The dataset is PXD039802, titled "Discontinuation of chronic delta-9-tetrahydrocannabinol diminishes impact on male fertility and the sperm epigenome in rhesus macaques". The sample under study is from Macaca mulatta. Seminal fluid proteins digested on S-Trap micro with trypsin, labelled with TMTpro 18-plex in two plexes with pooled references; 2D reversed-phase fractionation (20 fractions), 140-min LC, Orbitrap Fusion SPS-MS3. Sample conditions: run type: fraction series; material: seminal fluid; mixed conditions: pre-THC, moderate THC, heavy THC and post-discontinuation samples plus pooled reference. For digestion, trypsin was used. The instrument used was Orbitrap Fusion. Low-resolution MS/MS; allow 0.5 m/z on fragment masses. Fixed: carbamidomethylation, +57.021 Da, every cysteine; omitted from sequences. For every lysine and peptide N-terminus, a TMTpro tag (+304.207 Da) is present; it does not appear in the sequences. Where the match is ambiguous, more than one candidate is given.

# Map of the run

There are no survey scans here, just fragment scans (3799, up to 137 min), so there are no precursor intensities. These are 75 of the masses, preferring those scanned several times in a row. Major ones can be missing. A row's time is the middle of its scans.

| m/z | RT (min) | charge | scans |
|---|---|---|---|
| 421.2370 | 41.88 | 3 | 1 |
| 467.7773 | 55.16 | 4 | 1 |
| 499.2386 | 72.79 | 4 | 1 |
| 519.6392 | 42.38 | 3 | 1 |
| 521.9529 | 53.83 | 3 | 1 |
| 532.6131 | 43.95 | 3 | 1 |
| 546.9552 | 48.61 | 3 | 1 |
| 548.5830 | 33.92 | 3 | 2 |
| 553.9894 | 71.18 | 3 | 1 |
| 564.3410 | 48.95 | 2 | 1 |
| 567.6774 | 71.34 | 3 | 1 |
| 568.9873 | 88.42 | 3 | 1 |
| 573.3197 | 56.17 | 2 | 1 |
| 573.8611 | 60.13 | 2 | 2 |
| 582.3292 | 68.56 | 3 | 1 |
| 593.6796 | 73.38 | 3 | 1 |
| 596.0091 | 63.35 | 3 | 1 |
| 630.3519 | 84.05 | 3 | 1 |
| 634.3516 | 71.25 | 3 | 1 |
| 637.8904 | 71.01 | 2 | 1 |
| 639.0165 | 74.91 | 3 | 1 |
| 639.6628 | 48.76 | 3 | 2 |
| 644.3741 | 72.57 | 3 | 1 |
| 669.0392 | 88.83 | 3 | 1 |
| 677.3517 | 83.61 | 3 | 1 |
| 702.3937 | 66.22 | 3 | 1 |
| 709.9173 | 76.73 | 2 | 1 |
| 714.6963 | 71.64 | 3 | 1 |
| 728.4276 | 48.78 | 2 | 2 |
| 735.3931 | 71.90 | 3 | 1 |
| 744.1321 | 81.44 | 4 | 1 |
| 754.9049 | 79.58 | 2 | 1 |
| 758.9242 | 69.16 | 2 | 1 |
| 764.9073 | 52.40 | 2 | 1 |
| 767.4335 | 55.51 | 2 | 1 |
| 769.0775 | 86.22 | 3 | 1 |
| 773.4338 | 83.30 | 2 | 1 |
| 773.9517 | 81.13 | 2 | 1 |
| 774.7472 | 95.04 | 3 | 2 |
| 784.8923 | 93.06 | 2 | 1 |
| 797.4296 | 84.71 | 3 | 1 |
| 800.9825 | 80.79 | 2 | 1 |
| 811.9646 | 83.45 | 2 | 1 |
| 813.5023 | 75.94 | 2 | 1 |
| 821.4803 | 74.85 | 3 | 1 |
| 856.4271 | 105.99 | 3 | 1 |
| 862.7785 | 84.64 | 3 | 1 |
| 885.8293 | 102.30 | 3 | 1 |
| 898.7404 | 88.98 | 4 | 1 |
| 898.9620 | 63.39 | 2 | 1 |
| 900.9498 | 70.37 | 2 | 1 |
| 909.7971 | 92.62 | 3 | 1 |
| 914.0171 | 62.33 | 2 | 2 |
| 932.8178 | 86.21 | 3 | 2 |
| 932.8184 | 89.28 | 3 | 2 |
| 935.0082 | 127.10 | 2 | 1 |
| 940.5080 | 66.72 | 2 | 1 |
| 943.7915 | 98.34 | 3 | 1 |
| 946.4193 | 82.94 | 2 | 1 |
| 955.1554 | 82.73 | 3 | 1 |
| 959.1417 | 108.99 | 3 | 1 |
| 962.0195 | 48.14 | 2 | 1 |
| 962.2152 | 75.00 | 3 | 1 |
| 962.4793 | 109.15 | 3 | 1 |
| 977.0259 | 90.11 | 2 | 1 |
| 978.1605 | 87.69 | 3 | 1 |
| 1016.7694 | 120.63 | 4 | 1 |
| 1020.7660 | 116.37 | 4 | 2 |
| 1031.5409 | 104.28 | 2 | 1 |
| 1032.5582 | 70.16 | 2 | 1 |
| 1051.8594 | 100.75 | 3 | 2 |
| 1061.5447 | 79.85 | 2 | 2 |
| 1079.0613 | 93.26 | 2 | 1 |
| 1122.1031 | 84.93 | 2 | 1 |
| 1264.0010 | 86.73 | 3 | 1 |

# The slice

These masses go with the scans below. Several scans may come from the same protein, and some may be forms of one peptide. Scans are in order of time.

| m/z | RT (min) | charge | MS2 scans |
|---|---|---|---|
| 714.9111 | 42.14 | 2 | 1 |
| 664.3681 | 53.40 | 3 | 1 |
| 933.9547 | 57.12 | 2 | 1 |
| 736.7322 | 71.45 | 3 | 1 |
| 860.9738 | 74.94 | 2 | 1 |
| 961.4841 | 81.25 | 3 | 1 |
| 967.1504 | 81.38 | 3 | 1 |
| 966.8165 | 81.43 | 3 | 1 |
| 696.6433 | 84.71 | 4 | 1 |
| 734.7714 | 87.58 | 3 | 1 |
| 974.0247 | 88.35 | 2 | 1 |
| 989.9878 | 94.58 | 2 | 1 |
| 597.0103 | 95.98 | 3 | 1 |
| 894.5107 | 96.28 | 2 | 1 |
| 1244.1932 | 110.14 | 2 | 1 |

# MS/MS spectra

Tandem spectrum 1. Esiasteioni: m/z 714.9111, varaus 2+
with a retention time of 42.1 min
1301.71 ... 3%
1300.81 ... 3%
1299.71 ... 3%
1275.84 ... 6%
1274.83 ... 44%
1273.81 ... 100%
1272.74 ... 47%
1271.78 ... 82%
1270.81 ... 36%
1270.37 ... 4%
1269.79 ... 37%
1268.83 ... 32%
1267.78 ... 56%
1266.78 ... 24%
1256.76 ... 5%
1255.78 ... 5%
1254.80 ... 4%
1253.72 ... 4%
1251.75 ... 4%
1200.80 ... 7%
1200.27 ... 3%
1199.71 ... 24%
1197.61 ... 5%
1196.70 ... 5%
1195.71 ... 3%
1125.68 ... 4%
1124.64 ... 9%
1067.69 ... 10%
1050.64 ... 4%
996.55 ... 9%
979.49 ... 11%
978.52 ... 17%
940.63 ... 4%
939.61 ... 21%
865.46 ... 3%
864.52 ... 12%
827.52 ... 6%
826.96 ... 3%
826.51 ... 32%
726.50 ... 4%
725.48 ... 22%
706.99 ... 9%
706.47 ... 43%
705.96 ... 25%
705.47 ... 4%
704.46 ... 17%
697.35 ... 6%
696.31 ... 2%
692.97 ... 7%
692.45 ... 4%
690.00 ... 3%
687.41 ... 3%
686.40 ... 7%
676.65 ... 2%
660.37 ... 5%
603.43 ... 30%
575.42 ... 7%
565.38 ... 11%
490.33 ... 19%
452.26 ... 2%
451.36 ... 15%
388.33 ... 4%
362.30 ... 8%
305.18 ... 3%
Candidates, best first:
1. GQLTCNK (prob. 0.99)
Protein: Complement C3 (C3, H9EXI6)
Peak assignments:
1301.71 ... 3% [?]
1300.81 ... 3% [?]
1299.71 ... 3% [?]
1275.84 ... 6% [?]
1274.83 ... 44% [?]
1273.81 ... 100% [?]
1272.74 ... 47% [?]
1271.78 ... 82% [?]
1270.81 ... 36% [?]
1270.37 ... 4% [?]
1269.79 ... 37% [?]
1268.83 ... 32% [?]
1267.78 ... 56% [?]
1266.78 ... 24% [?]
1256.76 ... 5% [?]
1255.78 ... 5% [?]
1254.80 ... 4% [?]
1253.72 ... 4% [?]
1251.75 ... 4% [?]
1200.80 ... 7% [?]
1200.27 ... 3% [?]
1199.71 ... 24% [?]
1197.61 ... 5% [?]
1196.70 ... 5% [?]
1195.71 ... 3% [?]
1125.68 ... 4% [?]
1124.64 ... 9% [?]
1067.69 ... 10% [y6]
1050.64 ... 4% [y6-NH3]
996.55 ... 9% [?]
979.49 ... 11% [b6 13C]
978.52 ... 17% [b6]
940.63 ... 4% [y5 13C]
939.61 ... 21% [y5]
865.46 ... 3% [b5 13C]
864.52 ... 12% [b5]
827.52 ... 6% [?]
826.96 ... 3% [?]
826.51 ... 32% [y4]
726.50 ... 4% [y3 13C]
725.48 ... 22% [y3]
706.99 ... 9% [?]
706.47 ... 43% [?]
705.96 ... 25% [precursor-H2O++]
705.47 ... 4% [b4 13C]
704.46 ... 17% [b4]
697.35 ... 6% [?]
696.31 ... 2% [?]
692.97 ... 7% [?]
692.45 ... 4% [?]
690.00 ... 3% [?]
687.41 ... 3% [?]
686.40 ... 7% [b4-H2O]
676.65 ... 2% [?]
660.37 ... 5% [?]
603.43 ... 30% [b3]
575.42 ... 7% [a3]
565.38 ... 11% [y2]
490.33 ... 19% [b2]
452.26 ... 2% [y1 13C]
451.36 ... 15% [y1]
388.33 ... 4% [?]
362.30 ... 8% [b1]
305.18 ... 3% [?]

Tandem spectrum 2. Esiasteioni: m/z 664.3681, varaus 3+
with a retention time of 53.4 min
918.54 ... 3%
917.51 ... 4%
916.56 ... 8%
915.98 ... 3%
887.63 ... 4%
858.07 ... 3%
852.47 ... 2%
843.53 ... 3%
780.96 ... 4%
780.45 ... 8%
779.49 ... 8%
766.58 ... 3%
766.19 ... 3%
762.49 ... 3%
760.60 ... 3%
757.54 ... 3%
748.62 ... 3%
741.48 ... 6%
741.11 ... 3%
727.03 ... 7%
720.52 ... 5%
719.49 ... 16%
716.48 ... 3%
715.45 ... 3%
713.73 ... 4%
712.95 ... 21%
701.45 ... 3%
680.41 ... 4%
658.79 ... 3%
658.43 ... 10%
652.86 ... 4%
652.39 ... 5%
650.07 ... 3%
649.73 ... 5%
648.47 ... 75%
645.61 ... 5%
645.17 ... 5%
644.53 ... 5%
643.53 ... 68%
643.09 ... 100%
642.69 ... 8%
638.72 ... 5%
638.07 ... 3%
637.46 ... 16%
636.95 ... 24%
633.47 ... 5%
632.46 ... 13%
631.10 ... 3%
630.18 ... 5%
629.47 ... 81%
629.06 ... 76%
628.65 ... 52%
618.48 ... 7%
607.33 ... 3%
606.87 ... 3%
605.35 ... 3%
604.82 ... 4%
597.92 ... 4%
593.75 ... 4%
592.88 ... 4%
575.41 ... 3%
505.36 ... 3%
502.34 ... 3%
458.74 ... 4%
Candidates, best first:
1. TVLTPATSHM[Oxidation]GSVTIR (prob. 0.99)
Protein: Complement C3 (C3, H9EXI6)
Peak assignments:
918.54 ... 3% [?]
917.51 ... 4% [y8 13C]
916.56 ... 8% [y8]
915.98 ... 3% [?]
887.63 ... 4% [b6]
858.07 ... 3% [?]
852.47 ... 2% [?]
843.53 ... 3% [?]
780.96 ... 4% [?]
780.45 ... 8% [?]
779.49 ... 8% [y7]
766.58 ... 3% [?]
766.19 ... 3% [?]
762.49 ... 3% [?]
760.60 ... 3% [?]
757.54 ... 3% [?]
748.62 ... 3% [?]
741.48 ... 6% [?]
741.11 ... 3% [?]
727.03 ... 7% [?]
720.52 ... 5% [b4 13C]
719.49 ... 16% [b4]
716.48 ... 3% [?]
715.45 ... 3% [?]
713.73 ... 4% [?]
712.95 ... 21% [?]
701.45 ... 3% [?]
680.41 ... 4% [?]
658.79 ... 3% [?]
658.43 ... 10% [precursor-H2O+++]
652.86 ... 4% [?]
652.39 ... 5% [?]
650.07 ... 3% [?]
649.73 ... 5% [?]
648.47 ... 75% [?]
645.61 ... 5% [?]
645.17 ... 5% [?]
644.53 ... 5% [?]
643.53 ... 68% [?]
643.09 ... 100% [?]
642.69 ... 8% [?]
638.72 ... 5% [?]
638.07 ... 3% [?]
637.46 ... 16% [?]
636.95 ... 24% [y12++]
633.47 ... 5% [y6 13C]
632.46 ... 13% [y6]
631.10 ... 3% [?]
630.18 ... 5% [?]
629.47 ... 81% [?]
629.06 ... 76% [?]
628.65 ... 52% [?]
618.48 ... 7% [b3]
607.33 ... 3% [?]
606.87 ... 3% [?]
605.35 ... 3% [?]
604.82 ... 4% [?]
597.92 ... 4% [?]
593.75 ... 4% [?]
592.88 ... 4% [?]
575.41 ... 3% [y5]
505.36 ... 3% [b2]
502.34 ... 3% [?]
458.74 ... 4% [?]

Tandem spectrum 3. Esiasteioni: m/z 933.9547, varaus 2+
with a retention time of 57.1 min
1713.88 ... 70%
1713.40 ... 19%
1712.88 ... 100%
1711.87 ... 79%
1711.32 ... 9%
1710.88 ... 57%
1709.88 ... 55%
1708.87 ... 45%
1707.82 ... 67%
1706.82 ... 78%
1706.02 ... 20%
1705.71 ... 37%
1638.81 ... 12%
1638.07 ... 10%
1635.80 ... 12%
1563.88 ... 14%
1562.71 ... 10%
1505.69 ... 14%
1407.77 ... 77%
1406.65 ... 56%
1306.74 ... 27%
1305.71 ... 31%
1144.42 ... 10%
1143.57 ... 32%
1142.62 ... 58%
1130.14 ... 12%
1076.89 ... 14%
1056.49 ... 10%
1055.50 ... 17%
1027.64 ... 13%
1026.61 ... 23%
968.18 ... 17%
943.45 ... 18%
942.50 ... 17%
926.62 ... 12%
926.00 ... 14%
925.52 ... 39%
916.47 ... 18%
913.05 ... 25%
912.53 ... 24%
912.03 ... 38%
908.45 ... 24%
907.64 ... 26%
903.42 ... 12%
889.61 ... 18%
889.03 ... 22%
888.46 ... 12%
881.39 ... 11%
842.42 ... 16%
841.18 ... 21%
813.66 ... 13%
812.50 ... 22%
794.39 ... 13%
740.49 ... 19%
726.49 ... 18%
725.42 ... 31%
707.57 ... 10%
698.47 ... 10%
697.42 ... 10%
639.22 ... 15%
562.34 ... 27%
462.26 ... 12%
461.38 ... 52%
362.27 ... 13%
Candidates, best first:
1. GVTYSLTTTCCSGR (prob. 0.99)
Protein: UPAR/Ly6 domain-containing protein (EGK_10843, F7H350)
Peak assignments:
1713.88 ... 70% [?]
1713.40 ... 19% [?]
1712.88 ... 100% [?]
1711.87 ... 79% [?]
1711.32 ... 9% [?]
1710.88 ... 57% [?]
1709.88 ... 55% [?]
1708.87 ... 45% [?]
1707.82 ... 67% [?]
1706.82 ... 78% [?]
1706.02 ... 20% [?]
1705.71 ... 37% [?]
1638.81 ... 12% [?]
1638.07 ... 10% [?]
1635.80 ... 12% [b12]
1563.88 ... 14% [?]
1562.71 ... 10% [?]
1505.69 ... 14% [y13]
1407.77 ... 77% [?]
1406.65 ... 56% [y12]
1306.74 ... 27% [y11 13C]
1305.71 ... 31% [y11]
1144.42 ... 10% [?]
1143.57 ... 32% [y10 13C]
1142.62 ... 58% [y10]
1130.14 ... 12% [?]
1076.89 ... 14% [?]
1056.49 ... 10% [y9 13C]
1055.50 ... 17% [y9]
1027.64 ... 13% [b7 13C]
1026.61 ... 23% [b7]
968.18 ... 17% [?]
943.45 ... 18% [?]
942.50 ... 17% [y8]
926.62 ... 12% [?]
926.00 ... 14% [?]
925.52 ... 39% [?]
916.47 ... 18% [?]
913.05 ... 25% [?]
912.53 ... 24% [?]
912.03 ... 38% [?]
908.45 ... 24% [?]
907.64 ... 26% [b6-H2O]
903.42 ... 12% [?]
889.61 ... 18% [?]
889.03 ... 22% [?]
888.46 ... 12% [?]
881.39 ... 11% [?]
842.42 ... 16% [?]
841.18 ... 21% [?]
813.66 ... 13% [b5 13C]
812.50 ... 22% [b5]
794.39 ... 13% [b5-H2O]
740.49 ... 19% [?]
726.49 ... 18% [b4 13C]
725.42 ... 31% [b4]
707.57 ... 10% [b4-H2O]
698.47 ... 10% [?]
697.42 ... 10% [a4]
639.22 ... 15% [y5]
562.34 ... 27% [b3]
462.26 ... 12% [?]
461.38 ... 52% [b2]
362.27 ... 13% [b1]

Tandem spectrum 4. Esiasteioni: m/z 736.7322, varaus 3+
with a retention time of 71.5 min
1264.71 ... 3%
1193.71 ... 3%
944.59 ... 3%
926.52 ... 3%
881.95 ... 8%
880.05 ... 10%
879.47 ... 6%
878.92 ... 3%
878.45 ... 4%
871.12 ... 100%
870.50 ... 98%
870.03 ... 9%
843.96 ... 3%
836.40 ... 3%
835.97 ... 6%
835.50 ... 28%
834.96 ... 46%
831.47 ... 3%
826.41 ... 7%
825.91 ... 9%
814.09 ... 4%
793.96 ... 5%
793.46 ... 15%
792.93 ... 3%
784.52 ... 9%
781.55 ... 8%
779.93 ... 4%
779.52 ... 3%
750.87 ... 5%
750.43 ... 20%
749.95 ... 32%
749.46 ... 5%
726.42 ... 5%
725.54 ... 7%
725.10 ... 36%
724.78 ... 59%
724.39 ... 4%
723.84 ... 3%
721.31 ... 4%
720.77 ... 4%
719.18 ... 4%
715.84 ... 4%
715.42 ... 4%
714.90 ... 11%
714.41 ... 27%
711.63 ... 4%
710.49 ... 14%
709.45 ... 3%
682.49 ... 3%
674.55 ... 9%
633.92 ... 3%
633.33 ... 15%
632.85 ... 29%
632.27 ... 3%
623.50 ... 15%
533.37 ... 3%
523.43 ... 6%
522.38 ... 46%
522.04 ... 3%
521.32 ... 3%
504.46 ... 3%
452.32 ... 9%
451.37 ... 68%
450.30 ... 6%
Candidates, best first:
1. M[Oxidation]VGDLTGAQAYASTAK (prob. 0.99)
Protein: Interferon-induced transmembrane protein 3 (EGK_08167, G7NIP1)
Peak assignments:
1264.71 ... 3% [b10]
1193.71 ... 3% [b9]
944.59 ... 3% [y6]
926.52 ... 3% [?]
881.95 ... 8% [?]
880.05 ... 10% [?]
879.47 ... 6% [?]
878.92 ... 3% [?]
878.45 ... 4% [?]
871.12 ... 100% [?]
870.50 ... 98% [?]
870.03 ... 9% [y15-H2O++]
843.96 ... 3% [b14++]
836.40 ... 3% [?]
835.97 ... 6% [?]
835.50 ... 28% [?]
834.96 ... 46% [b14-H2O++]
831.47 ... 3% [?]
826.41 ... 7% [?]
825.91 ... 9% [?]
814.09 ... 4% [?]
793.96 ... 5% [?]
793.46 ... 15% [b13++]
792.93 ... 3% [?]
784.52 ... 9% [b13-H2O++]
781.55 ... 8% [y5]
779.93 ... 4% [?]
779.52 ... 3% [?]
750.87 ... 5% [?]
750.43 ... 20% [?]
749.95 ... 32% [b12++]
749.46 ... 5% [?]
726.42 ... 5% [?]
725.54 ... 7% [?]
725.10 ... 36% [?]
724.78 ... 59% [?]
724.39 ... 4% [?]
723.84 ... 3% [?]
721.31 ... 4% [?]
720.77 ... 4% [?]
719.18 ... 4% [?]
715.84 ... 4% [?]
715.42 ... 4% [?]
714.90 ... 11% [?]
714.41 ... 27% [b11++]
711.63 ... 4% [y4 13C]
710.49 ... 14% [y4]
709.45 ... 3% [?]
682.49 ... 3% [?]
674.55 ... 9% [?]
633.92 ... 3% [?]
633.33 ... 15% [?]
632.85 ... 29% [b10++]
632.27 ... 3% [?]
623.50 ... 15% [y3]
533.37 ... 3% [?]
523.43 ... 6% [?]
522.38 ... 46% [y2]
522.04 ... 3% [?]
521.32 ... 3% [?]
504.46 ... 3% [?]
452.32 ... 9% [?]
451.37 ... 68% [y1]
450.30 ... 6% [?]

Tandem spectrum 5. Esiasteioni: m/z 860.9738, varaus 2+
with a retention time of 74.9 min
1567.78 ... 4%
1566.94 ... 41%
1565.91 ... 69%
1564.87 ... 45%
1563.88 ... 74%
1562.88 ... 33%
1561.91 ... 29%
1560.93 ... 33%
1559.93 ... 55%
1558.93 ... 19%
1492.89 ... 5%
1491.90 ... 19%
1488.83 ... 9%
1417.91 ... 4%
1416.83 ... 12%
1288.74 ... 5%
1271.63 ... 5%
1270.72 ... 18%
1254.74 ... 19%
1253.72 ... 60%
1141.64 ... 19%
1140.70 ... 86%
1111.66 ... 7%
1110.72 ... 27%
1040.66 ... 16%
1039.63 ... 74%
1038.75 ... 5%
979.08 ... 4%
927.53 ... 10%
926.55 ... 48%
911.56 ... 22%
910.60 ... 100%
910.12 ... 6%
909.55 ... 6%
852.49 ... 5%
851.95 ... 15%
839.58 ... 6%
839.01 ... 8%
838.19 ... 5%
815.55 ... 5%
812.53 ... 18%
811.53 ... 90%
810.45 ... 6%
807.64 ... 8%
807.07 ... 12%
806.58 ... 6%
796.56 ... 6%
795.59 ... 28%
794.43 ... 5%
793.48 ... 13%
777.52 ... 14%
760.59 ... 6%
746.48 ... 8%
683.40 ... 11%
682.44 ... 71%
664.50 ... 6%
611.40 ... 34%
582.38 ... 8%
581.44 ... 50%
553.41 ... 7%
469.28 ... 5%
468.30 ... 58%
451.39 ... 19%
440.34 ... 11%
Candidates, best first:
1. YITLDEACK (prob. 0.99)
Protein: Complement C3 (C3, H9EXI6)
Peak assignments:
1567.78 ... 4% [?]
1566.94 ... 41% [?]
1565.91 ... 69% [?]
1564.87 ... 45% [?]
1563.88 ... 74% [?]
1562.88 ... 33% [?]
1561.91 ... 29% [?]
1560.93 ... 33% [?]
1559.93 ... 55% [?]
1558.93 ... 19% [?]
1492.89 ... 5% [?]
1491.90 ... 19% [?]
1488.83 ... 9% [?]
1417.91 ... 4% [?]
1416.83 ... 12% [?]
1288.74 ... 5% [?]
1271.63 ... 5% [b8 13C]
1270.72 ... 18% [b8]
1254.74 ... 19% [y8 13C]
1253.72 ... 60% [y8]
1141.64 ... 19% [y7 13C]
1140.70 ... 86% [y7]
1111.66 ... 7% [b7 13C]
1110.72 ... 27% [b7]
1040.66 ... 16% [y6 13C]
1039.63 ... 74% [y6]
1038.75 ... 5% [?]
979.08 ... 4% [?]
927.53 ... 10% [y5 13C]
926.55 ... 48% [y5]
911.56 ... 22% [b5 13C]
910.60 ... 100% [b5]
910.12 ... 6% [?]
909.55 ... 6% [y5-NH3]
852.49 ... 5% [?]
851.95 ... 15% [precursor-H2O++]
839.58 ... 6% [?]
839.01 ... 8% [?]
838.19 ... 5% [?]
815.55 ... 5% [?]
812.53 ... 18% [y4 13C]
811.53 ... 90% [y4]
810.45 ... 6% [?]
807.64 ... 8% [?]
807.07 ... 12% [?]
806.58 ... 6% [?]
796.56 ... 6% [b4 13C]
795.59 ... 28% [b4]
794.43 ... 5% [?]
793.48 ... 13% [y4-H2O]
777.52 ... 14% [b4-H2O]
760.59 ... 6% [?]
746.48 ... 8% [?]
683.40 ... 11% [?]
682.44 ... 71% [y3 or b3]
664.50 ... 6% [?]
611.40 ... 34% [y2]
582.38 ... 8% [b2 13C]
581.44 ... 50% [b2]
553.41 ... 7% [a2]
469.28 ... 5% [b1 13C]
468.30 ... 58% [b1]
451.39 ... 19% [y1]
440.34 ... 11% [a1]

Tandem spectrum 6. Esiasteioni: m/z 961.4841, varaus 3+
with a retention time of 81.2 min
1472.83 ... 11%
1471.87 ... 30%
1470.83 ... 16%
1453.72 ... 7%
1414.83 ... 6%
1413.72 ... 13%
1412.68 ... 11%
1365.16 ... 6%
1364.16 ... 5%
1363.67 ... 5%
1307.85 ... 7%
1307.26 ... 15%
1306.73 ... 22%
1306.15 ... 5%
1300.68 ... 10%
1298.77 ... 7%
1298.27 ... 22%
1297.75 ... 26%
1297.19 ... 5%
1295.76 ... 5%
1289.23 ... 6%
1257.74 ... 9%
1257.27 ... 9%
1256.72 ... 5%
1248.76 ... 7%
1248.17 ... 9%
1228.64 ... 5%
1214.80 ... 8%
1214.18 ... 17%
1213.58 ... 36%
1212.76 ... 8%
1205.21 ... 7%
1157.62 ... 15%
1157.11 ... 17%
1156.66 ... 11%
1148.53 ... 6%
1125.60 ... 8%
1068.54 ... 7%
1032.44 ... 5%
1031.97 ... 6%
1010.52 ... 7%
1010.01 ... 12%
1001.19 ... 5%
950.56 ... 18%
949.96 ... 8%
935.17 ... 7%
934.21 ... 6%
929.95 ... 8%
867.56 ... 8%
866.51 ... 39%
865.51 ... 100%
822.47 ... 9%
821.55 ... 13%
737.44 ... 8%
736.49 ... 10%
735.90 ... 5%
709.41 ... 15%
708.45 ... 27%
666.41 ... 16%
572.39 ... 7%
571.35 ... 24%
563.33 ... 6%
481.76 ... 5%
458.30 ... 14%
Candidates, best first:
1. TMEAQPYSTVGNSNNYLHLSVPR (prob. 0.99)
Protein: Complement C3 (C3, H9EXI6)
Peak assignments:
1472.83 ... 11% [?]
1471.87 ... 30% [?]
1470.83 ... 16% [y13]
1453.72 ... 7% [y13-NH3]
1414.83 ... 6% [y12 13C]
1413.72 ... 13% [y12]
1412.68 ... 11% [b10]
1365.16 ... 6% [?]
1364.16 ... 5% [?]
1363.67 ... 5% [?]
1307.85 ... 7% [?]
1307.26 ... 15% [?]
1306.73 ... 22% [?]
1306.15 ... 5% [b21++]
1300.68 ... 10% [?]
1298.77 ... 7% [?]
1298.27 ... 22% [?]
1297.75 ... 26% [?]
1297.19 ... 5% [b21-H2O++]
1295.76 ... 5% [b9-H2O]
1289.23 ... 6% [?]
1257.74 ... 9% [?]
1257.27 ... 9% [?]
1256.72 ... 5% [b20++]
1248.76 ... 7% [?]
1248.17 ... 9% [?]
1228.64 ... 5% [?]
1214.80 ... 8% [?]
1214.18 ... 17% [?]
1213.58 ... 36% [b19++]
1212.76 ... 8% [?]
1205.21 ... 7% [?]
1157.62 ... 15% [?]
1157.11 ... 17% [?]
1156.66 ... 11% [b18++]
1148.53 ... 6% [?]
1125.60 ... 8% [b7]
1068.54 ... 7% [?]
1032.44 ... 5% [?]
1031.97 ... 6% [?]
1010.52 ... 7% [?]
1010.01 ... 12% [?]
1001.19 ... 5% [?]
950.56 ... 18% [?]
949.96 ... 8% [b15++]
935.17 ... 7% [?]
934.21 ... 6% [?]
929.95 ... 8% [?]
867.56 ... 8% [?]
866.51 ... 39% [b5 13C]
865.51 ... 100% [b5]
822.47 ... 9% [?]
821.55 ... 13% [y7]
737.44 ... 8% [?]
736.49 ... 10% [?]
735.90 ... 5% [?]
709.41 ... 15% [y6 13C]
708.45 ... 27% [y6]
666.41 ... 16% [b3]
572.39 ... 7% [y5 13C]
571.35 ... 24% [y5]
563.33 ... 6% [?]
481.76 ... 5% [?]
458.30 ... 14% [y4]

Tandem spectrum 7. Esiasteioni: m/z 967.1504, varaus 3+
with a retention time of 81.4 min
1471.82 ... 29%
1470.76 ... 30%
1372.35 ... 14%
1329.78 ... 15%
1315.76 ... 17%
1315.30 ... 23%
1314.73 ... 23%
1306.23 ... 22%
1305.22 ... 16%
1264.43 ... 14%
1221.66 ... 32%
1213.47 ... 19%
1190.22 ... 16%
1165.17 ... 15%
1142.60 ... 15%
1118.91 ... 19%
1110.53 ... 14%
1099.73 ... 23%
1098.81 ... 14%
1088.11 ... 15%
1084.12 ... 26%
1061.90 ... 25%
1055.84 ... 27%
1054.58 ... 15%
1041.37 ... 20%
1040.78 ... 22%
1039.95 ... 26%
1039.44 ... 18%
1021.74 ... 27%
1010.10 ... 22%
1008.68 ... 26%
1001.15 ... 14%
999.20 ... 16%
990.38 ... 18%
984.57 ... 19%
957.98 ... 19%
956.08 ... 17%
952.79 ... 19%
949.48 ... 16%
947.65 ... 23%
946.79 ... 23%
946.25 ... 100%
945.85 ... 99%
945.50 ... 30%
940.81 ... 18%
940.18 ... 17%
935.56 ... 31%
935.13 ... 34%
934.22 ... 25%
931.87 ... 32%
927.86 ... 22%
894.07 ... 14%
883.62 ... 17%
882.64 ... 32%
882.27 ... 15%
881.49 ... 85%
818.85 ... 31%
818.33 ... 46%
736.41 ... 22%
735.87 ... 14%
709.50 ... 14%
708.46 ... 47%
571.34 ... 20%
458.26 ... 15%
Candidates, best first:
1. TM[Oxidation]EAQPYSTVGNSNNYLHLSVPR as its M+1 isotope (prob. 0.25)
2. TM[Oxidation]EAQPYSTVGNSNN[Deamidated]YLHLSVPR (prob. 0.25)
3. TM[Oxidation]EAQPYSTVGNSN[Deamidated]NYLHLSVPR (prob. 0.15)
Protein: Complement C3 (C3, H9EXI6), if the peptide is right
Peak assignments, taking the likeliest candidate:
1471.82 ... 29% [y13 13C]
1470.76 ... 30% [y13]
1372.35 ... 14% [?]
1329.78 ... 15% [b9]
1315.76 ... 17% [?]
1315.30 ... 23% [?]
1314.73 ... 23% [?]
1306.23 ... 22% [?]
1305.22 ... 16% [b21-H2O++]
1264.43 ... 14% [?]
1221.66 ... 32% [?]
1213.47 ... 19% [?]
1190.22 ... 16% [?]
1165.17 ... 15% [?]
1142.60 ... 15% [?]
1118.91 ... 19% [?]
1110.53 ... 14% [?]
1099.73 ... 23% [?]
1098.81 ... 14% [y9]
1088.11 ... 15% [?]
1084.12 ... 26% [?]
1061.90 ... 25% [?]
1055.84 ... 27% [?]
1054.58 ... 15% [?]
1041.37 ... 20% [?]
1040.78 ... 22% [?]
1039.95 ... 26% [?]
1039.44 ... 18% [b16++]
1021.74 ... 27% [?]
1010.10 ... 22% [?]
1008.68 ... 26% [?]
1001.15 ... 14% [?]
999.20 ... 16% [?]
990.38 ... 18% [?]
984.57 ... 19% [y8]
957.98 ... 19% [b15++]
956.08 ... 17% [?]
952.79 ... 19% [?]
949.48 ... 16% [?]
947.65 ... 23% [?]
946.79 ... 23% [?]
946.25 ... 100% [?]
945.85 ... 99% [?]
945.50 ... 30% [?]
940.81 ... 18% [?]
940.18 ... 17% [?]
935.56 ... 31% [?]
935.13 ... 34% [?]
934.22 ... 25% [?]
931.87 ... 32% [?]
927.86 ... 22% [?]
894.07 ... 14% [?]
883.62 ... 17% [?]
882.64 ... 32% [?]
882.27 ... 15% [?]
881.49 ... 85% [b5]
818.85 ... 31% [?]
818.33 ... 46% [?]
736.41 ... 22% [?]
735.87 ... 14% [y13++]
709.50 ... 14% [y6 13C]
708.46 ... 47% [y6]
571.34 ... 20% [y5]
458.26 ... 15% [y4]

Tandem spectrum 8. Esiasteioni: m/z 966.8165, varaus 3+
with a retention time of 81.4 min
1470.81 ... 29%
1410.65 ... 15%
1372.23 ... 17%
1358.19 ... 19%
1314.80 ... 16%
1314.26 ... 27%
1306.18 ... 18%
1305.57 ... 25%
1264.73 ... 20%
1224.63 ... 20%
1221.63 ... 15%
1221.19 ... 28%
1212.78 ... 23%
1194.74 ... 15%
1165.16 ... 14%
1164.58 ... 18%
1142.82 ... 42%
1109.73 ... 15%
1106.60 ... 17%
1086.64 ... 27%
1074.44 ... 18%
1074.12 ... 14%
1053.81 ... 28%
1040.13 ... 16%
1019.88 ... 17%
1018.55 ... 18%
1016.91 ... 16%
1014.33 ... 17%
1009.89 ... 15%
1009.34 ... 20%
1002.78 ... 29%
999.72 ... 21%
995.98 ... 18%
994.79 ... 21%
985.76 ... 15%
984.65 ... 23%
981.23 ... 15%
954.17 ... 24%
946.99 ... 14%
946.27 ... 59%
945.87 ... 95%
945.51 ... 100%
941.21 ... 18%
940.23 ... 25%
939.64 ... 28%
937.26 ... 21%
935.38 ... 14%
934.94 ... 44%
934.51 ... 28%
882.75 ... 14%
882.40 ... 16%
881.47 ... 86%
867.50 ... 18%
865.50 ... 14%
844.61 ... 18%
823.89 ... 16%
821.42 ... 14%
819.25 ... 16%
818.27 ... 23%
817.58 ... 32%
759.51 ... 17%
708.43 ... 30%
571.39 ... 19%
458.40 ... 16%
Compared with scan 6, the neutral mass is about 16.00 Da heavier. The peaks in common include scan 6's y4, y5, y6, y7 and y13. Shifted by that mass, divided by the ion's charge: scan 6's b5 to 881.47, b19++ to 1221.19, b20++ to 1264.73, b21++ to 1314.26.
Candidates, best first:
1. TM[Oxidation]EAQPYSTVGNSNNYLHLSVPR (prob. 0.90)
Protein: Complement C3 (C3, H9EXI6)
Peak assignments:
1470.81 ... 29% [y13]
1410.65 ... 15% [?]
1372.23 ... 17% [?]
1358.19 ... 19% [?]
1314.80 ... 16% [?]
1314.26 ... 27% [b21++]
1306.18 ... 18% [?]
1305.57 ... 25% [?]
1264.73 ... 20% [b20++]
1224.63 ... 20% [?]
1221.63 ... 15% [?]
1221.19 ... 28% [b19++]
1212.78 ... 23% [y10]
1194.74 ... 15% [?]
1165.16 ... 14% [?]
1164.58 ... 18% [b18++ or y21-H2O++]
1142.82 ... 42% [?]
1109.73 ... 15% [?]
1106.60 ... 17% [?]
1086.64 ... 27% [?]
1074.44 ... 18% [?]
1074.12 ... 14% [?]
1053.81 ... 28% [?]
1040.13 ... 16% [?]
1019.88 ... 17% [?]
1018.55 ... 18% [?]
1016.91 ... 16% [?]
1014.33 ... 17% [?]
1009.89 ... 15% [y18++]
1009.34 ... 20% [?]
1002.78 ... 29% [?]
999.72 ... 21% [?]
995.98 ... 18% [?]
994.79 ... 21% [?]
985.76 ... 15% [y8 13C]
984.65 ... 23% [y8]
981.23 ... 15% [?]
954.17 ... 24% [?]
946.99 ... 14% [?]
946.27 ... 59% [?]
945.87 ... 95% [?]
945.51 ... 100% [?]
941.21 ... 18% [?]
940.23 ... 25% [?]
939.64 ... 28% [?]
937.26 ... 21% [?]
935.38 ... 14% [?]
934.94 ... 44% [?]
934.51 ... 28% [?]
882.75 ... 14% [?]
882.40 ... 16% [b5 13C]
881.47 ... 86% [b5]
867.50 ... 18% [?]
865.50 ... 14% [?]
844.61 ... 18% [?]
823.89 ... 16% [?]
821.42 ... 14% [y7]
819.25 ... 16% [?]
818.27 ... 23% [?]
817.58 ... 32% [?]
759.51 ... 17% [?]
708.43 ... 30% [y6]
571.39 ... 19% [y5]
458.40 ... 16% [y4]

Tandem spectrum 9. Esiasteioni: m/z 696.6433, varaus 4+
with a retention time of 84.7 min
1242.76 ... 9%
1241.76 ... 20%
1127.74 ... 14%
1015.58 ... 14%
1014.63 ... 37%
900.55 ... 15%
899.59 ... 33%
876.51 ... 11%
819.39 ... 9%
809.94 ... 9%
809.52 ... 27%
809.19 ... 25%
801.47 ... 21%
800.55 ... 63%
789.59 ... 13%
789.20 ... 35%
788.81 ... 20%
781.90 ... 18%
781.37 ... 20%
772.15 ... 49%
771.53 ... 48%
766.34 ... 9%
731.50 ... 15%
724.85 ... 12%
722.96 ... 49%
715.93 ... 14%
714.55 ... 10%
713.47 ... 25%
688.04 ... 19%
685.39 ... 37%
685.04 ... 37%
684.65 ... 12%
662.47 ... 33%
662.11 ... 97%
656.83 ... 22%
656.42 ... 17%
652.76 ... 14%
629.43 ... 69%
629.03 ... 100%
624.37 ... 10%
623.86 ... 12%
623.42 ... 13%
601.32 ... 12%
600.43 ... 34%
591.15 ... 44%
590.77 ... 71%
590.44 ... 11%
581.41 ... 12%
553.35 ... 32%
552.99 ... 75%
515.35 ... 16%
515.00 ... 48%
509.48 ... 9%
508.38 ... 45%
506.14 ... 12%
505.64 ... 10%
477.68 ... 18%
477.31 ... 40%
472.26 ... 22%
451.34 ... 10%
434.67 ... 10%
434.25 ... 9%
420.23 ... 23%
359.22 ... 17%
Candidates, best first:
1. DVPDHKELNLDVSLQLPSR (prob. 0.65)
2. DVPDHKELNLDVSIQLPSR (prob. 0.35)
Protein: Complement C3 (C3, H9EXI6)
Peak assignments, taking the likeliest candidate:
1242.76 ... 9% [y11 13C]
1241.76 ... 20% [y11]
1127.74 ... 14% [y10]
1015.58 ... 14% [y9 13C]
1014.63 ... 37% [y9]
900.55 ... 15% [y8 13C]
899.59 ... 33% [y8]
876.51 ... 11% [b10-H2O++]
819.39 ... 9% [?]
809.94 ... 9% [?]
809.52 ... 27% [b16+++]
809.19 ... 25% [?]
801.47 ... 21% [y7 13C]
800.55 ... 63% [y7]
789.59 ... 13% [?]
789.20 ... 35% [y18+++]
788.81 ... 20% [?]
781.90 ... 18% [?]
781.37 ... 20% [?]
772.15 ... 49% [b8++]
771.53 ... 48% [b15+++]
766.34 ... 9% [?]
731.50 ... 15% [b4]
724.85 ... 12% [?]
722.96 ... 49% [?]
715.93 ... 14% [?]
714.55 ... 10% [y6 13C]
713.47 ... 25% [y6]
688.04 ... 19% [?]
685.39 ... 37% [y15+++]
685.04 ... 37% [?]
684.65 ... 12% [?]
662.47 ... 33% [?]
662.11 ... 97% [b12+++]
656.83 ... 22% [?]
656.42 ... 17% [?]
652.76 ... 14% [?]
629.43 ... 69% [?]
629.03 ... 100% [b11+++]
624.37 ... 10% [?]
623.86 ... 12% [?]
623.42 ... 13% [?]
601.32 ... 12% [y5 13C]
600.43 ... 34% [y5]
591.15 ... 44% [?]
590.77 ... 71% [b10+++]
590.44 ... 11% [?]
581.41 ... 12% [?]
553.35 ... 32% [?]
552.99 ... 75% [b9+++]
515.35 ... 16% [?]
515.00 ... 48% [?]
509.48 ... 9% [?]
508.38 ... 45% [?]
506.14 ... 12% [?]
505.64 ... 10% [?]
477.68 ... 18% [?]
477.31 ... 40% [?]
472.26 ... 22% [y4]
451.34 ... 10% [?]
434.67 ... 10% [?]
434.25 ... 9% [?]
420.23 ... 23% [b1]
359.22 ... 17% [y3]

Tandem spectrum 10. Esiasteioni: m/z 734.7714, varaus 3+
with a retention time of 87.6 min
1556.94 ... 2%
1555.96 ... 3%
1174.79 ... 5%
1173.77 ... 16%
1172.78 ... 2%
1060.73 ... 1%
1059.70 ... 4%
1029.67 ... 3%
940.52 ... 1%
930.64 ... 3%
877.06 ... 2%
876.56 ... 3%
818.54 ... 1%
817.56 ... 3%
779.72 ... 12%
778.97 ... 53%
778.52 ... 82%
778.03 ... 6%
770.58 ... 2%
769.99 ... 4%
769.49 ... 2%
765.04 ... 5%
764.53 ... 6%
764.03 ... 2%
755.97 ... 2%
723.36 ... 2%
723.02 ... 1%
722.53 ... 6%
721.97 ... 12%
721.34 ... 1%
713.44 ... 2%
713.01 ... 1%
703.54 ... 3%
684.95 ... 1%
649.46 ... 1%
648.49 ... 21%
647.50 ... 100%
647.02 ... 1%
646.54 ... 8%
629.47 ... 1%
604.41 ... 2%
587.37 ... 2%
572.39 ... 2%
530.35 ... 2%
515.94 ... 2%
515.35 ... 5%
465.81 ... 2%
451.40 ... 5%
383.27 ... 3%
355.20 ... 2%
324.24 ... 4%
Candidates, best first:
1. TVVVNIENPDGIPVK (prob. 0.99)
Protein: Complement C3 (C3, H9EXI6)
Peak assignments:
1556.94 ... 2% [b12 13C]
1555.96 ... 3% [b12]
1174.79 ... 5% [b8 13C]
1173.77 ... 16% [b8]
1172.78 ... 2% [?]
1060.73 ... 1% [b7 13C]
1059.70 ... 4% [b7]
1029.67 ... 3% [y7]
940.52 ... 1% [?]
930.64 ... 3% [b6]
877.06 ... 2% [?]
876.56 ... 3% [b14++]
818.54 ... 1% [?]
817.56 ... 3% [?]
779.72 ... 12% [?]
778.97 ... 53% [?]
778.52 ... 82% [b12++]
778.03 ... 6% [?]
770.58 ... 2% [?]
769.99 ... 4% [?]
769.49 ... 2% [?]
765.04 ... 5% [?]
764.53 ... 6% [?]
764.03 ... 2% [?]
755.97 ... 2% [?]
723.36 ... 2% [?]
723.02 ... 1% [?]
722.53 ... 6% [?]
721.97 ... 12% [b11++]
721.34 ... 1% [?]
713.44 ... 2% [?]
713.01 ... 1% [?]
703.54 ... 3% [b4]
684.95 ... 1% [?]
649.46 ... 1% [?]
648.49 ... 21% [y3 13C]
647.50 ... 100% [y3]
647.02 ... 1% [?]
646.54 ... 8% [?]
629.47 ... 1% [?]
604.41 ... 2% [b3]
587.37 ... 2% [?]
572.39 ... 2% [y8++]
530.35 ... 2% [?]
515.94 ... 2% [?]
515.35 ... 5% [y7++]
465.81 ... 2% [?]
451.40 ... 5% [y1]
383.27 ... 3% [?]
355.20 ... 2% [?]
324.24 ... 4% [y3++]

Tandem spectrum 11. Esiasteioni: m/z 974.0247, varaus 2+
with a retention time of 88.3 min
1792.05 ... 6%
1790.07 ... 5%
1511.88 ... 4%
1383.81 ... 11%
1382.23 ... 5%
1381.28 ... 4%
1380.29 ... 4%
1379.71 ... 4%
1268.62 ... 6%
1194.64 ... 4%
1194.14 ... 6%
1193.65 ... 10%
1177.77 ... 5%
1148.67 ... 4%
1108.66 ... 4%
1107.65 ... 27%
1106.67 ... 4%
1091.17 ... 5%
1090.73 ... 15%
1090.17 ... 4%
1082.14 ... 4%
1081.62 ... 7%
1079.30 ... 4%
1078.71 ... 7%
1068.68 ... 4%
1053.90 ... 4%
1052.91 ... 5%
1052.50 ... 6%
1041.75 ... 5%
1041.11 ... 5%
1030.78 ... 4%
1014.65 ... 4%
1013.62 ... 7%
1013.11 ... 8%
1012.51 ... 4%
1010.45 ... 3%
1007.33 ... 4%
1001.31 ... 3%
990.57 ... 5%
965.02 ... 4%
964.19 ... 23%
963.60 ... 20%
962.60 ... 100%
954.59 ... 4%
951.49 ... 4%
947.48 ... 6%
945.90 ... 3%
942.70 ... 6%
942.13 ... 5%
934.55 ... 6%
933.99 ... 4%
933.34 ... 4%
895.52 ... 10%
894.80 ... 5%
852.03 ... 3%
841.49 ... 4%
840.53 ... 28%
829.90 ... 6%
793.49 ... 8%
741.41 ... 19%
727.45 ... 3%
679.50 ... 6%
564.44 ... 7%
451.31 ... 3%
Candidates, best first:
1. MTGFVPDTDDLK (prob. 0.99)
Protein: Complement C3 (C3, H9EXI6)
Peak assignments:
1792.05 ... 6% [?]
1790.07 ... 5% [?]
1511.88 ... 4% [y11]
1383.81 ... 11% [b10]
1382.23 ... 5% [?]
1381.28 ... 4% [?]
1380.29 ... 4% [?]
1379.71 ... 4% [?]
1268.62 ... 6% [b9]
1194.64 ... 4% [?]
1194.14 ... 6% [?]
1193.65 ... 10% [?]
1177.77 ... 5% [?]
1148.67 ... 4% [?]
1108.66 ... 4% [y7 13C]
1107.65 ... 27% [y7]
1106.67 ... 4% [?]
1091.17 ... 5% [?]
1090.73 ... 15% [y7-NH3]
1090.17 ... 4% [?]
1082.14 ... 4% [?]
1081.62 ... 7% [?]
1079.30 ... 4% [?]
1078.71 ... 7% [?]
1068.68 ... 4% [?]
1053.90 ... 4% [?]
1052.91 ... 5% [?]
1052.50 ... 6% [b7]
1041.75 ... 5% [?]
1041.11 ... 5% [?]
1030.78 ... 4% [?]
1014.65 ... 4% [?]
1013.62 ... 7% [?]
1013.11 ... 8% [?]
1012.51 ... 4% [?]
1010.45 ... 3% [?]
1007.33 ... 4% [?]
1001.31 ... 3% [?]
990.57 ... 5% [?]
965.02 ... 4% [?]
964.19 ... 23% [?]
963.60 ... 20% [?]
962.60 ... 100% [?]
954.59 ... 4% [?]
951.49 ... 4% [?]
947.48 ... 6% [?]
945.90 ... 3% [?]
942.70 ... 6% [?]
942.13 ... 5% [?]
934.55 ... 6% [?]
933.99 ... 4% [?]
933.34 ... 4% [?]
895.52 ... 10% [y5]
894.80 ... 5% [?]
852.03 ... 3% [?]
841.49 ... 4% [b5 13C]
840.53 ... 28% [b5]
829.90 ... 6% [?]
793.49 ... 8% [?]
741.41 ... 19% [b4]
727.45 ... 3% [?]
679.50 ... 6% [y3]
564.44 ... 7% [y2]
451.31 ... 3% [y1]

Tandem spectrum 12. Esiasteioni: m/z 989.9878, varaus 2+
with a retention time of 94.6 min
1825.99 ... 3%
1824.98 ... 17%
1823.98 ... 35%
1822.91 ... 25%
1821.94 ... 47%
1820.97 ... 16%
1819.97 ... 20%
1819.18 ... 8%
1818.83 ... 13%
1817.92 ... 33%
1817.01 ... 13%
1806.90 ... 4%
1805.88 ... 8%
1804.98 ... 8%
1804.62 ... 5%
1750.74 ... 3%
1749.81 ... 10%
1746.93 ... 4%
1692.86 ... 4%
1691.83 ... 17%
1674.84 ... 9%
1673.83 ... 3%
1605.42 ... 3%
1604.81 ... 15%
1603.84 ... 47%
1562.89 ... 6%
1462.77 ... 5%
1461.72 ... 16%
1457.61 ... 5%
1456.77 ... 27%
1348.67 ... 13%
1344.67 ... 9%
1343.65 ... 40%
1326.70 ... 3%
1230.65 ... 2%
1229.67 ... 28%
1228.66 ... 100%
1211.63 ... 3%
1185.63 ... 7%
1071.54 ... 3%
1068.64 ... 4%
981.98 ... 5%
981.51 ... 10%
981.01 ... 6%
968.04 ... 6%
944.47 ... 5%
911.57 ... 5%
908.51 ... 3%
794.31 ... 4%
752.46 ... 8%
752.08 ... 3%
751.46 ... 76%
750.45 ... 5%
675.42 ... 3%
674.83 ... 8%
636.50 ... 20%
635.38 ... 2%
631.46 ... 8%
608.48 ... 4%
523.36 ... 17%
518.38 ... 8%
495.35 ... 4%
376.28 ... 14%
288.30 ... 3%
Candidates, best first:
1. AFLDCCNYITELR (prob. 0.99)
Protein: Complement C3 (C3, H9EXI6)
Peak assignments:
1825.99 ... 3% [?]
1824.98 ... 17% [?]
1823.98 ... 35% [?]
1822.91 ... 25% [?]
1821.94 ... 47% [?]
1820.97 ... 16% [?]
1819.97 ... 20% [?]
1819.18 ... 8% [?]
1818.83 ... 13% [?]
1817.92 ... 33% [?]
1817.01 ... 13% [?]
1806.90 ... 4% [?]
1805.88 ... 8% [b12 13C]
1804.98 ... 8% [b12]
1804.62 ... 5% [?]
1750.74 ... 3% [?]
1749.81 ... 10% [?]
1746.93 ... 4% [?]
1692.86 ... 4% [b11 13C]
1691.83 ... 17% [b11]
1674.84 ... 9% [b11-NH3]
1673.83 ... 3% [b11-H2O]
1605.42 ... 3% [?]
1604.81 ... 15% [y12 13C]
1603.84 ... 47% [y12]
1562.89 ... 6% [b10]
1462.77 ... 5% [b9 13C]
1461.72 ... 16% [b9]
1457.61 ... 5% [y11 13C]
1456.77 ... 27% [y11]
1348.67 ... 13% [b8]
1344.67 ... 9% [y10 13C]
1343.65 ... 40% [y10]
1326.70 ... 3% [y10-NH3]
1230.65 ... 2% [?]
1229.67 ... 28% [y9 13C]
1228.66 ... 100% [y9]
1211.63 ... 3% [y9-NH3]
1185.63 ... 7% [b7]
1071.54 ... 3% [b6]
1068.64 ... 4% [y8]
981.98 ... 5% [?]
981.51 ... 10% [?]
981.01 ... 6% [precursor-H2O++]
968.04 ... 6% [?]
944.47 ... 5% [?]
911.57 ... 5% [b5]
908.51 ... 3% [y7]
794.31 ... 4% [?]
752.46 ... 8% [?]
752.08 ... 3% [?]
751.46 ... 76% [b4]
750.45 ... 5% [?]
675.42 ... 3% [?]
674.83 ... 8% [?]
636.50 ... 20% [b3]
635.38 ... 2% [?]
631.46 ... 8% [y5]
608.48 ... 4% [a3]
523.36 ... 17% [b2]
518.38 ... 8% [y4]
495.35 ... 4% [a2]
376.28 ... 14% [b1]
288.30 ... 3% [y2]

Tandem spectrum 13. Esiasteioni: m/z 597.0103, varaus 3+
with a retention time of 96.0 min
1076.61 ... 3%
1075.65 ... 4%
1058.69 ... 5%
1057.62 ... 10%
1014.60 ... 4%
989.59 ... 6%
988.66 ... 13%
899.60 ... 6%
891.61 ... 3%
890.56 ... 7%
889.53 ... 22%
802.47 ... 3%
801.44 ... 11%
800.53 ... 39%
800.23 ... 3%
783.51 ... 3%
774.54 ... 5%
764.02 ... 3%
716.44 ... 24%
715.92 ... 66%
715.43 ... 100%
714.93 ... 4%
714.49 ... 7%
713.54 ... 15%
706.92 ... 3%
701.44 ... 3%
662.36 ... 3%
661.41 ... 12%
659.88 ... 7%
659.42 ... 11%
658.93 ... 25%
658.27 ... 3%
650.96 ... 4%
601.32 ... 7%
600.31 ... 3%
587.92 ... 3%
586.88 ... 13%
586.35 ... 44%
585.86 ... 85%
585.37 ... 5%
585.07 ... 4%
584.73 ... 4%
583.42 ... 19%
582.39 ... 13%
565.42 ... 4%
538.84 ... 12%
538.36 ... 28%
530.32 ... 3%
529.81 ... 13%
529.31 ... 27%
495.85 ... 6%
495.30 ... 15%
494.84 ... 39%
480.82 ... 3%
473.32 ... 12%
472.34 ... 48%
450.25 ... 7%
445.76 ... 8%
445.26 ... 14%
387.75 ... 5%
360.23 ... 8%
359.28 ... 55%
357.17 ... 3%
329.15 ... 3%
Candidates, best first:
1. ELNLDVSLQLPSR as its M+1 isotope (prob. 0.80)
2. ELNLDVSIQLPSR as its M+1 isotope (prob. 0.20)
Protein: Complement C3 (C3, H9EXI6)
Peak assignments, taking the likeliest candidate:
1076.61 ... 3% [b7 13C]
1075.65 ... 4% [b7]
1058.69 ... 5% [b7-H2O 13C]
1057.62 ... 10% [b7-H2O]
1014.60 ... 4% [y9]
989.59 ... 6% [b6 13C]
988.66 ... 13% [b6]
899.60 ... 6% [y8]
891.61 ... 3% [?]
890.56 ... 7% [b5 13C]
889.53 ... 22% [b5]
802.47 ... 3% [?]
801.44 ... 11% [y7 13C]
800.53 ... 39% [y7]
800.23 ... 3% [?]
783.51 ... 3% [y7-NH3]
774.54 ... 5% [b4]
764.02 ... 3% [b11++]
716.44 ... 24% [?]
715.92 ... 66% [?]
715.43 ... 100% [b10++]
714.93 ... 4% [?]
714.49 ... 7% [y6 13C]
713.54 ... 15% [y6]
706.92 ... 3% [?]
701.44 ... 3% [?]
662.36 ... 3% [b3 13C]
661.41 ... 12% [b3]
659.88 ... 7% [?]
659.42 ... 11% [?]
658.93 ... 25% [b9++]
658.27 ... 3% [?]
650.96 ... 4% [?]
601.32 ... 7% [?]
600.31 ... 3% [y5]
587.92 ... 3% [?]
586.88 ... 13% [?]
586.35 ... 44% [?]
585.86 ... 85% [b8-H2O++]
585.37 ... 5% [?]
585.07 ... 4% [?]
584.73 ... 4% [?]
583.42 ... 19% [y5-NH3]
582.39 ... 13% [y5-H2O]
565.42 ... 4% [?]
538.84 ... 12% [?]
538.36 ... 28% [b7++]
530.32 ... 3% [?]
529.81 ... 13% [?]
529.31 ... 27% [b7-H2O++ or b2-H2O]
495.85 ... 6% [?]
495.30 ... 15% [?]
494.84 ... 39% [b6++]
480.82 ... 3% [?]
473.32 ... 12% [y4 13C]
472.34 ... 48% [y4]
450.25 ... 7% [y8++]
445.76 ... 8% [?]
445.26 ... 14% [?]
387.75 ... 5% [?]
360.23 ... 8% [y3 13C]
359.28 ... 55% [y3]
357.17 ... 3% [?]
329.15 ... 3% [?]

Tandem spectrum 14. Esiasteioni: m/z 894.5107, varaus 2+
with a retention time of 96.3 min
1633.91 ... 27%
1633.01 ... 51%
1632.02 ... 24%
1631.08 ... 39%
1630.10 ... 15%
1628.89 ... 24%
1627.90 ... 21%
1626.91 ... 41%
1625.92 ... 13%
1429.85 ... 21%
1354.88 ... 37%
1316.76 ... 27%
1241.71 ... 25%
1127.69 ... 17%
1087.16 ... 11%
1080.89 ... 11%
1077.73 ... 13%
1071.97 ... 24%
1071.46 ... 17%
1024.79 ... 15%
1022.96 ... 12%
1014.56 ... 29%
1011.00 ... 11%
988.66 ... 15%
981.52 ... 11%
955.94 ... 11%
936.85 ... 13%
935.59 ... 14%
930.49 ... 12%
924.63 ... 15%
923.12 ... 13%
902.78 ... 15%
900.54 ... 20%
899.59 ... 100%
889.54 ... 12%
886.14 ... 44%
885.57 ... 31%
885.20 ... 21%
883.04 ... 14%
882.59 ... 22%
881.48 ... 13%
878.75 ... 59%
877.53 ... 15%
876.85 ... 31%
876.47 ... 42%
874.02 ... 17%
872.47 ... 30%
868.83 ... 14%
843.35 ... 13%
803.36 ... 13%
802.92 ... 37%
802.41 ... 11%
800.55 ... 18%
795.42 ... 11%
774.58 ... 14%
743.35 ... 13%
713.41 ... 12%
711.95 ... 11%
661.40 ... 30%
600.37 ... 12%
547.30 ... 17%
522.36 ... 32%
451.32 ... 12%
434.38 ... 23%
Candidates, best first:
1. ELNLDVSLQLPSR (prob. 0.65)
2. ELNLDVSIQLPSR (prob. 0.35)
Protein: Complement C3 (C3, H9EXI6)
Peak assignments, taking the likeliest candidate:
1633.91 ... 27% [?]
1633.01 ... 51% [?]
1632.02 ... 24% [?]
1631.08 ... 39% [?]
1630.10 ... 15% [?]
1628.89 ... 24% [?]
1627.90 ... 21% [?]
1626.91 ... 41% [?]
1625.92 ... 13% [?]
1429.85 ... 21% [b10]
1354.88 ... 37% [y12]
1316.76 ... 27% [b9]
1241.71 ... 25% [y11]
1127.69 ... 17% [y10]
1087.16 ... 11% [?]
1080.89 ... 11% [?]
1077.73 ... 13% [?]
1071.97 ... 24% [?]
1071.46 ... 17% [?]
1024.79 ... 15% [?]
1022.96 ... 12% [?]
1014.56 ... 29% [y9]
1011.00 ... 11% [?]
988.66 ... 15% [b6]
981.52 ... 11% [?]
955.94 ... 11% [?]
936.85 ... 13% [?]
935.59 ... 14% [?]
930.49 ... 12% [?]
924.63 ... 15% [?]
923.12 ... 13% [?]
902.78 ... 15% [?]
900.54 ... 20% [y8 13C]
899.59 ... 100% [y8]
889.54 ... 12% [b5]
886.14 ... 44% [?]
885.57 ... 31% [precursor-H2O++]
885.20 ... 21% [?]
883.04 ... 14% [?]
882.59 ... 22% [?]
881.48 ... 13% [?]
878.75 ... 59% [?]
877.53 ... 15% [?]
876.85 ... 31% [?]
876.47 ... 42% [?]
874.02 ... 17% [?]
872.47 ... 30% [b5-NH3]
868.83 ... 14% [?]
843.35 ... 13% [?]
803.36 ... 13% [?]
802.92 ... 37% [?]
802.41 ... 11% [?]
800.55 ... 18% [y7]
795.42 ... 11% [?]
774.58 ... 14% [b4]
743.35 ... 13% [?]
713.41 ... 12% [y6]
711.95 ... 11% [?]
661.40 ... 30% [b3]
600.37 ... 12% [y5]
547.30 ... 17% [b2]
522.36 ... 32% [?]
451.32 ... 12% [?]
434.38 ... 23% [b1]

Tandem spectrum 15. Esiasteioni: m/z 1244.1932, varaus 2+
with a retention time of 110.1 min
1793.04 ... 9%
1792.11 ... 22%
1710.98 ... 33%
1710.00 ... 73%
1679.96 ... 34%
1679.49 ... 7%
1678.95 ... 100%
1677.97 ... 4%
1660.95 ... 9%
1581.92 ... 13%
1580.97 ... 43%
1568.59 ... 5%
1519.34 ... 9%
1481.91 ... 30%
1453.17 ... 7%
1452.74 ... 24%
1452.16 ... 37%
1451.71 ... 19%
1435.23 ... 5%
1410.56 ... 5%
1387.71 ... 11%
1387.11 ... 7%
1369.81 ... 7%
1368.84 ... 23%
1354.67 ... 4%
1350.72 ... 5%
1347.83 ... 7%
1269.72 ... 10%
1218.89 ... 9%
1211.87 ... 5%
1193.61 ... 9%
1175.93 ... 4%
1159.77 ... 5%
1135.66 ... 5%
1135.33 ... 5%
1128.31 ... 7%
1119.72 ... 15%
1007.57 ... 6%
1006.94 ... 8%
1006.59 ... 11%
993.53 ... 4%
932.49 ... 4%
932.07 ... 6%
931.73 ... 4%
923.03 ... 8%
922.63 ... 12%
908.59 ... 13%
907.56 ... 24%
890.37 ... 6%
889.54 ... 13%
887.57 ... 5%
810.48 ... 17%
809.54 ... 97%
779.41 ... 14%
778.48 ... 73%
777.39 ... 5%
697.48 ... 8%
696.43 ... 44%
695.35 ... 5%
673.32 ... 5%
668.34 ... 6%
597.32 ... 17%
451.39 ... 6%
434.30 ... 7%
Candidates, best first:
1. EYVLPSFEVIVEPTEK (prob. 0.99)
Protein: Complement C3 (C3, H9EXI6)
Peak assignments:
1793.04 ... 9% [y13 13C]
1792.11 ... 22% [y13]
1710.98 ... 33% [b12 13C]
1710.00 ... 73% [b12]
1679.96 ... 34% [?]
1679.49 ... 7% [?]
1678.95 ... 100% [y12]
1677.97 ... 4% [?]
1660.95 ... 9% [y12-H2O]
1581.92 ... 13% [y11]
1580.97 ... 43% [b11]
1568.59 ... 5% [?]
1519.34 ... 9% [?]
1481.91 ... 30% [b10]
1453.17 ... 7% [?]
1452.74 ... 24% [?]
1452.16 ... 37% [?]
1451.71 ... 19% [?]
1435.23 ... 5% [?]
1410.56 ... 5% [?]
1387.71 ... 11% [?]
1387.11 ... 7% [?]
1369.81 ... 7% [b9 13C]
1368.84 ... 23% [b9]
1354.67 ... 4% [?]
1350.72 ... 5% [b9-H2O]
1347.83 ... 7% [y9]
1269.72 ... 10% [b8]
1218.89 ... 9% [y8]
1211.87 ... 5% [?]
1193.61 ... 9% [?]
1175.93 ... 4% [?]
1159.77 ... 5% [?]
1135.66 ... 5% [?]
1135.33 ... 5% [?]
1128.31 ... 7% [?]
1119.72 ... 15% [y7]
1007.57 ... 6% [?]
1006.94 ... 8% [?]
1006.59 ... 11% [y6]
993.53 ... 4% [b6]
932.49 ... 4% [?]
932.07 ... 6% [?]
931.73 ... 4% [?]
923.03 ... 8% [?]
922.63 ... 12% [?]
908.59 ... 13% [y5 13C]
907.56 ... 24% [y5]
890.37 ... 6% [?]
889.54 ... 13% [y5-H2O or b5-NH3]
887.57 ... 5% [y13-H2O++]
810.48 ... 17% [b4 13C]
809.54 ... 97% [b4]
779.41 ... 14% [y4 13C]
778.48 ... 73% [y4]
777.39 ... 5% [?]
697.48 ... 8% [b3 13C]
696.43 ... 44% [b3]
695.35 ... 5% [?]
673.32 ... 5% [?]
668.34 ... 6% [a3]
597.32 ... 17% [b2]
451.39 ... 6% [y1]
434.30 ... 7% [?]

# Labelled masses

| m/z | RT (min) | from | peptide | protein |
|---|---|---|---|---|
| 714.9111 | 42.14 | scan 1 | GQLTCNK | Complement C3 (H9EXI6) |
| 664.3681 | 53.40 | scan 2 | TVLTPATSHM[Oxidation]GSVTIR | Complement C3 (H9EXI6) |
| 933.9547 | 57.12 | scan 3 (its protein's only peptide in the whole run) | GVTYSLTTTCCSGR | UPAR/Ly6 domain-containing protein (F7H350) (rests on one peptide) |
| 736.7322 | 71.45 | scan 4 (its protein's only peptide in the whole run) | M[Oxidation]VGDLTGAQAYASTAK | Interferon-induced transmembrane protein 3 (G7NIP1) (rests on one peptide) |
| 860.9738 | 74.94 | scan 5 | YITLDEACK | Complement C3 (H9EXI6) |
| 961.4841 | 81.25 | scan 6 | TMEAQPYSTVGNSNNYLHLSVPR | Complement C3 (H9EXI6) |
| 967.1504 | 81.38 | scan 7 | TM[Oxidation]EAQPYSTVGNSNNYLHLSVPR as its M+1 isotope (only a guess) | Complement C3 (H9EXI6), if the peptide is right |
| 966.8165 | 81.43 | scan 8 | TM[Oxidation]EAQPYSTVGNSNNYLHLSVPR | Complement C3 (H9EXI6) |
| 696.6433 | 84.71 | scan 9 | DVPDHKELNLDVSLQLPSR (I or L uncertain) | Complement C3 (H9EXI6) |
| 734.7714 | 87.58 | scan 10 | TVVVNIENPDGIPVK | Complement C3 (H9EXI6) |
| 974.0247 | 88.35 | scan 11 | MTGFVPDTDDLK | Complement C3 (H9EXI6) |
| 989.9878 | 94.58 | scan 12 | AFLDCCNYITELR | Complement C3 (H9EXI6) |
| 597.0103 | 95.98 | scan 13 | ELNLDVSLQLPSR as its M+1 isotope (I or L uncertain) | Complement C3 (H9EXI6) |
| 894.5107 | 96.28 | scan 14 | ELNLDVSLQLPSR (I or L uncertain) | Complement C3 (H9EXI6) |
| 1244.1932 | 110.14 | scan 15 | EYVLPSFEVIVEPTEK | Complement C3 (H9EXI6) |

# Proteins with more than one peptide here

- Scans 1, 2, 5, 6, 8, 9, 10, 11, 12, 13, 14 and 15: 10 peptides of Complement C3 (C3, H9EXI6). These scans cover residues 74-89, 162-176, 226-241, 440-462, 713-721, 723-735, 1285-1303, 1354-1360 and 1408-1419 of its 1663 residues. Scan 7 may belong here too.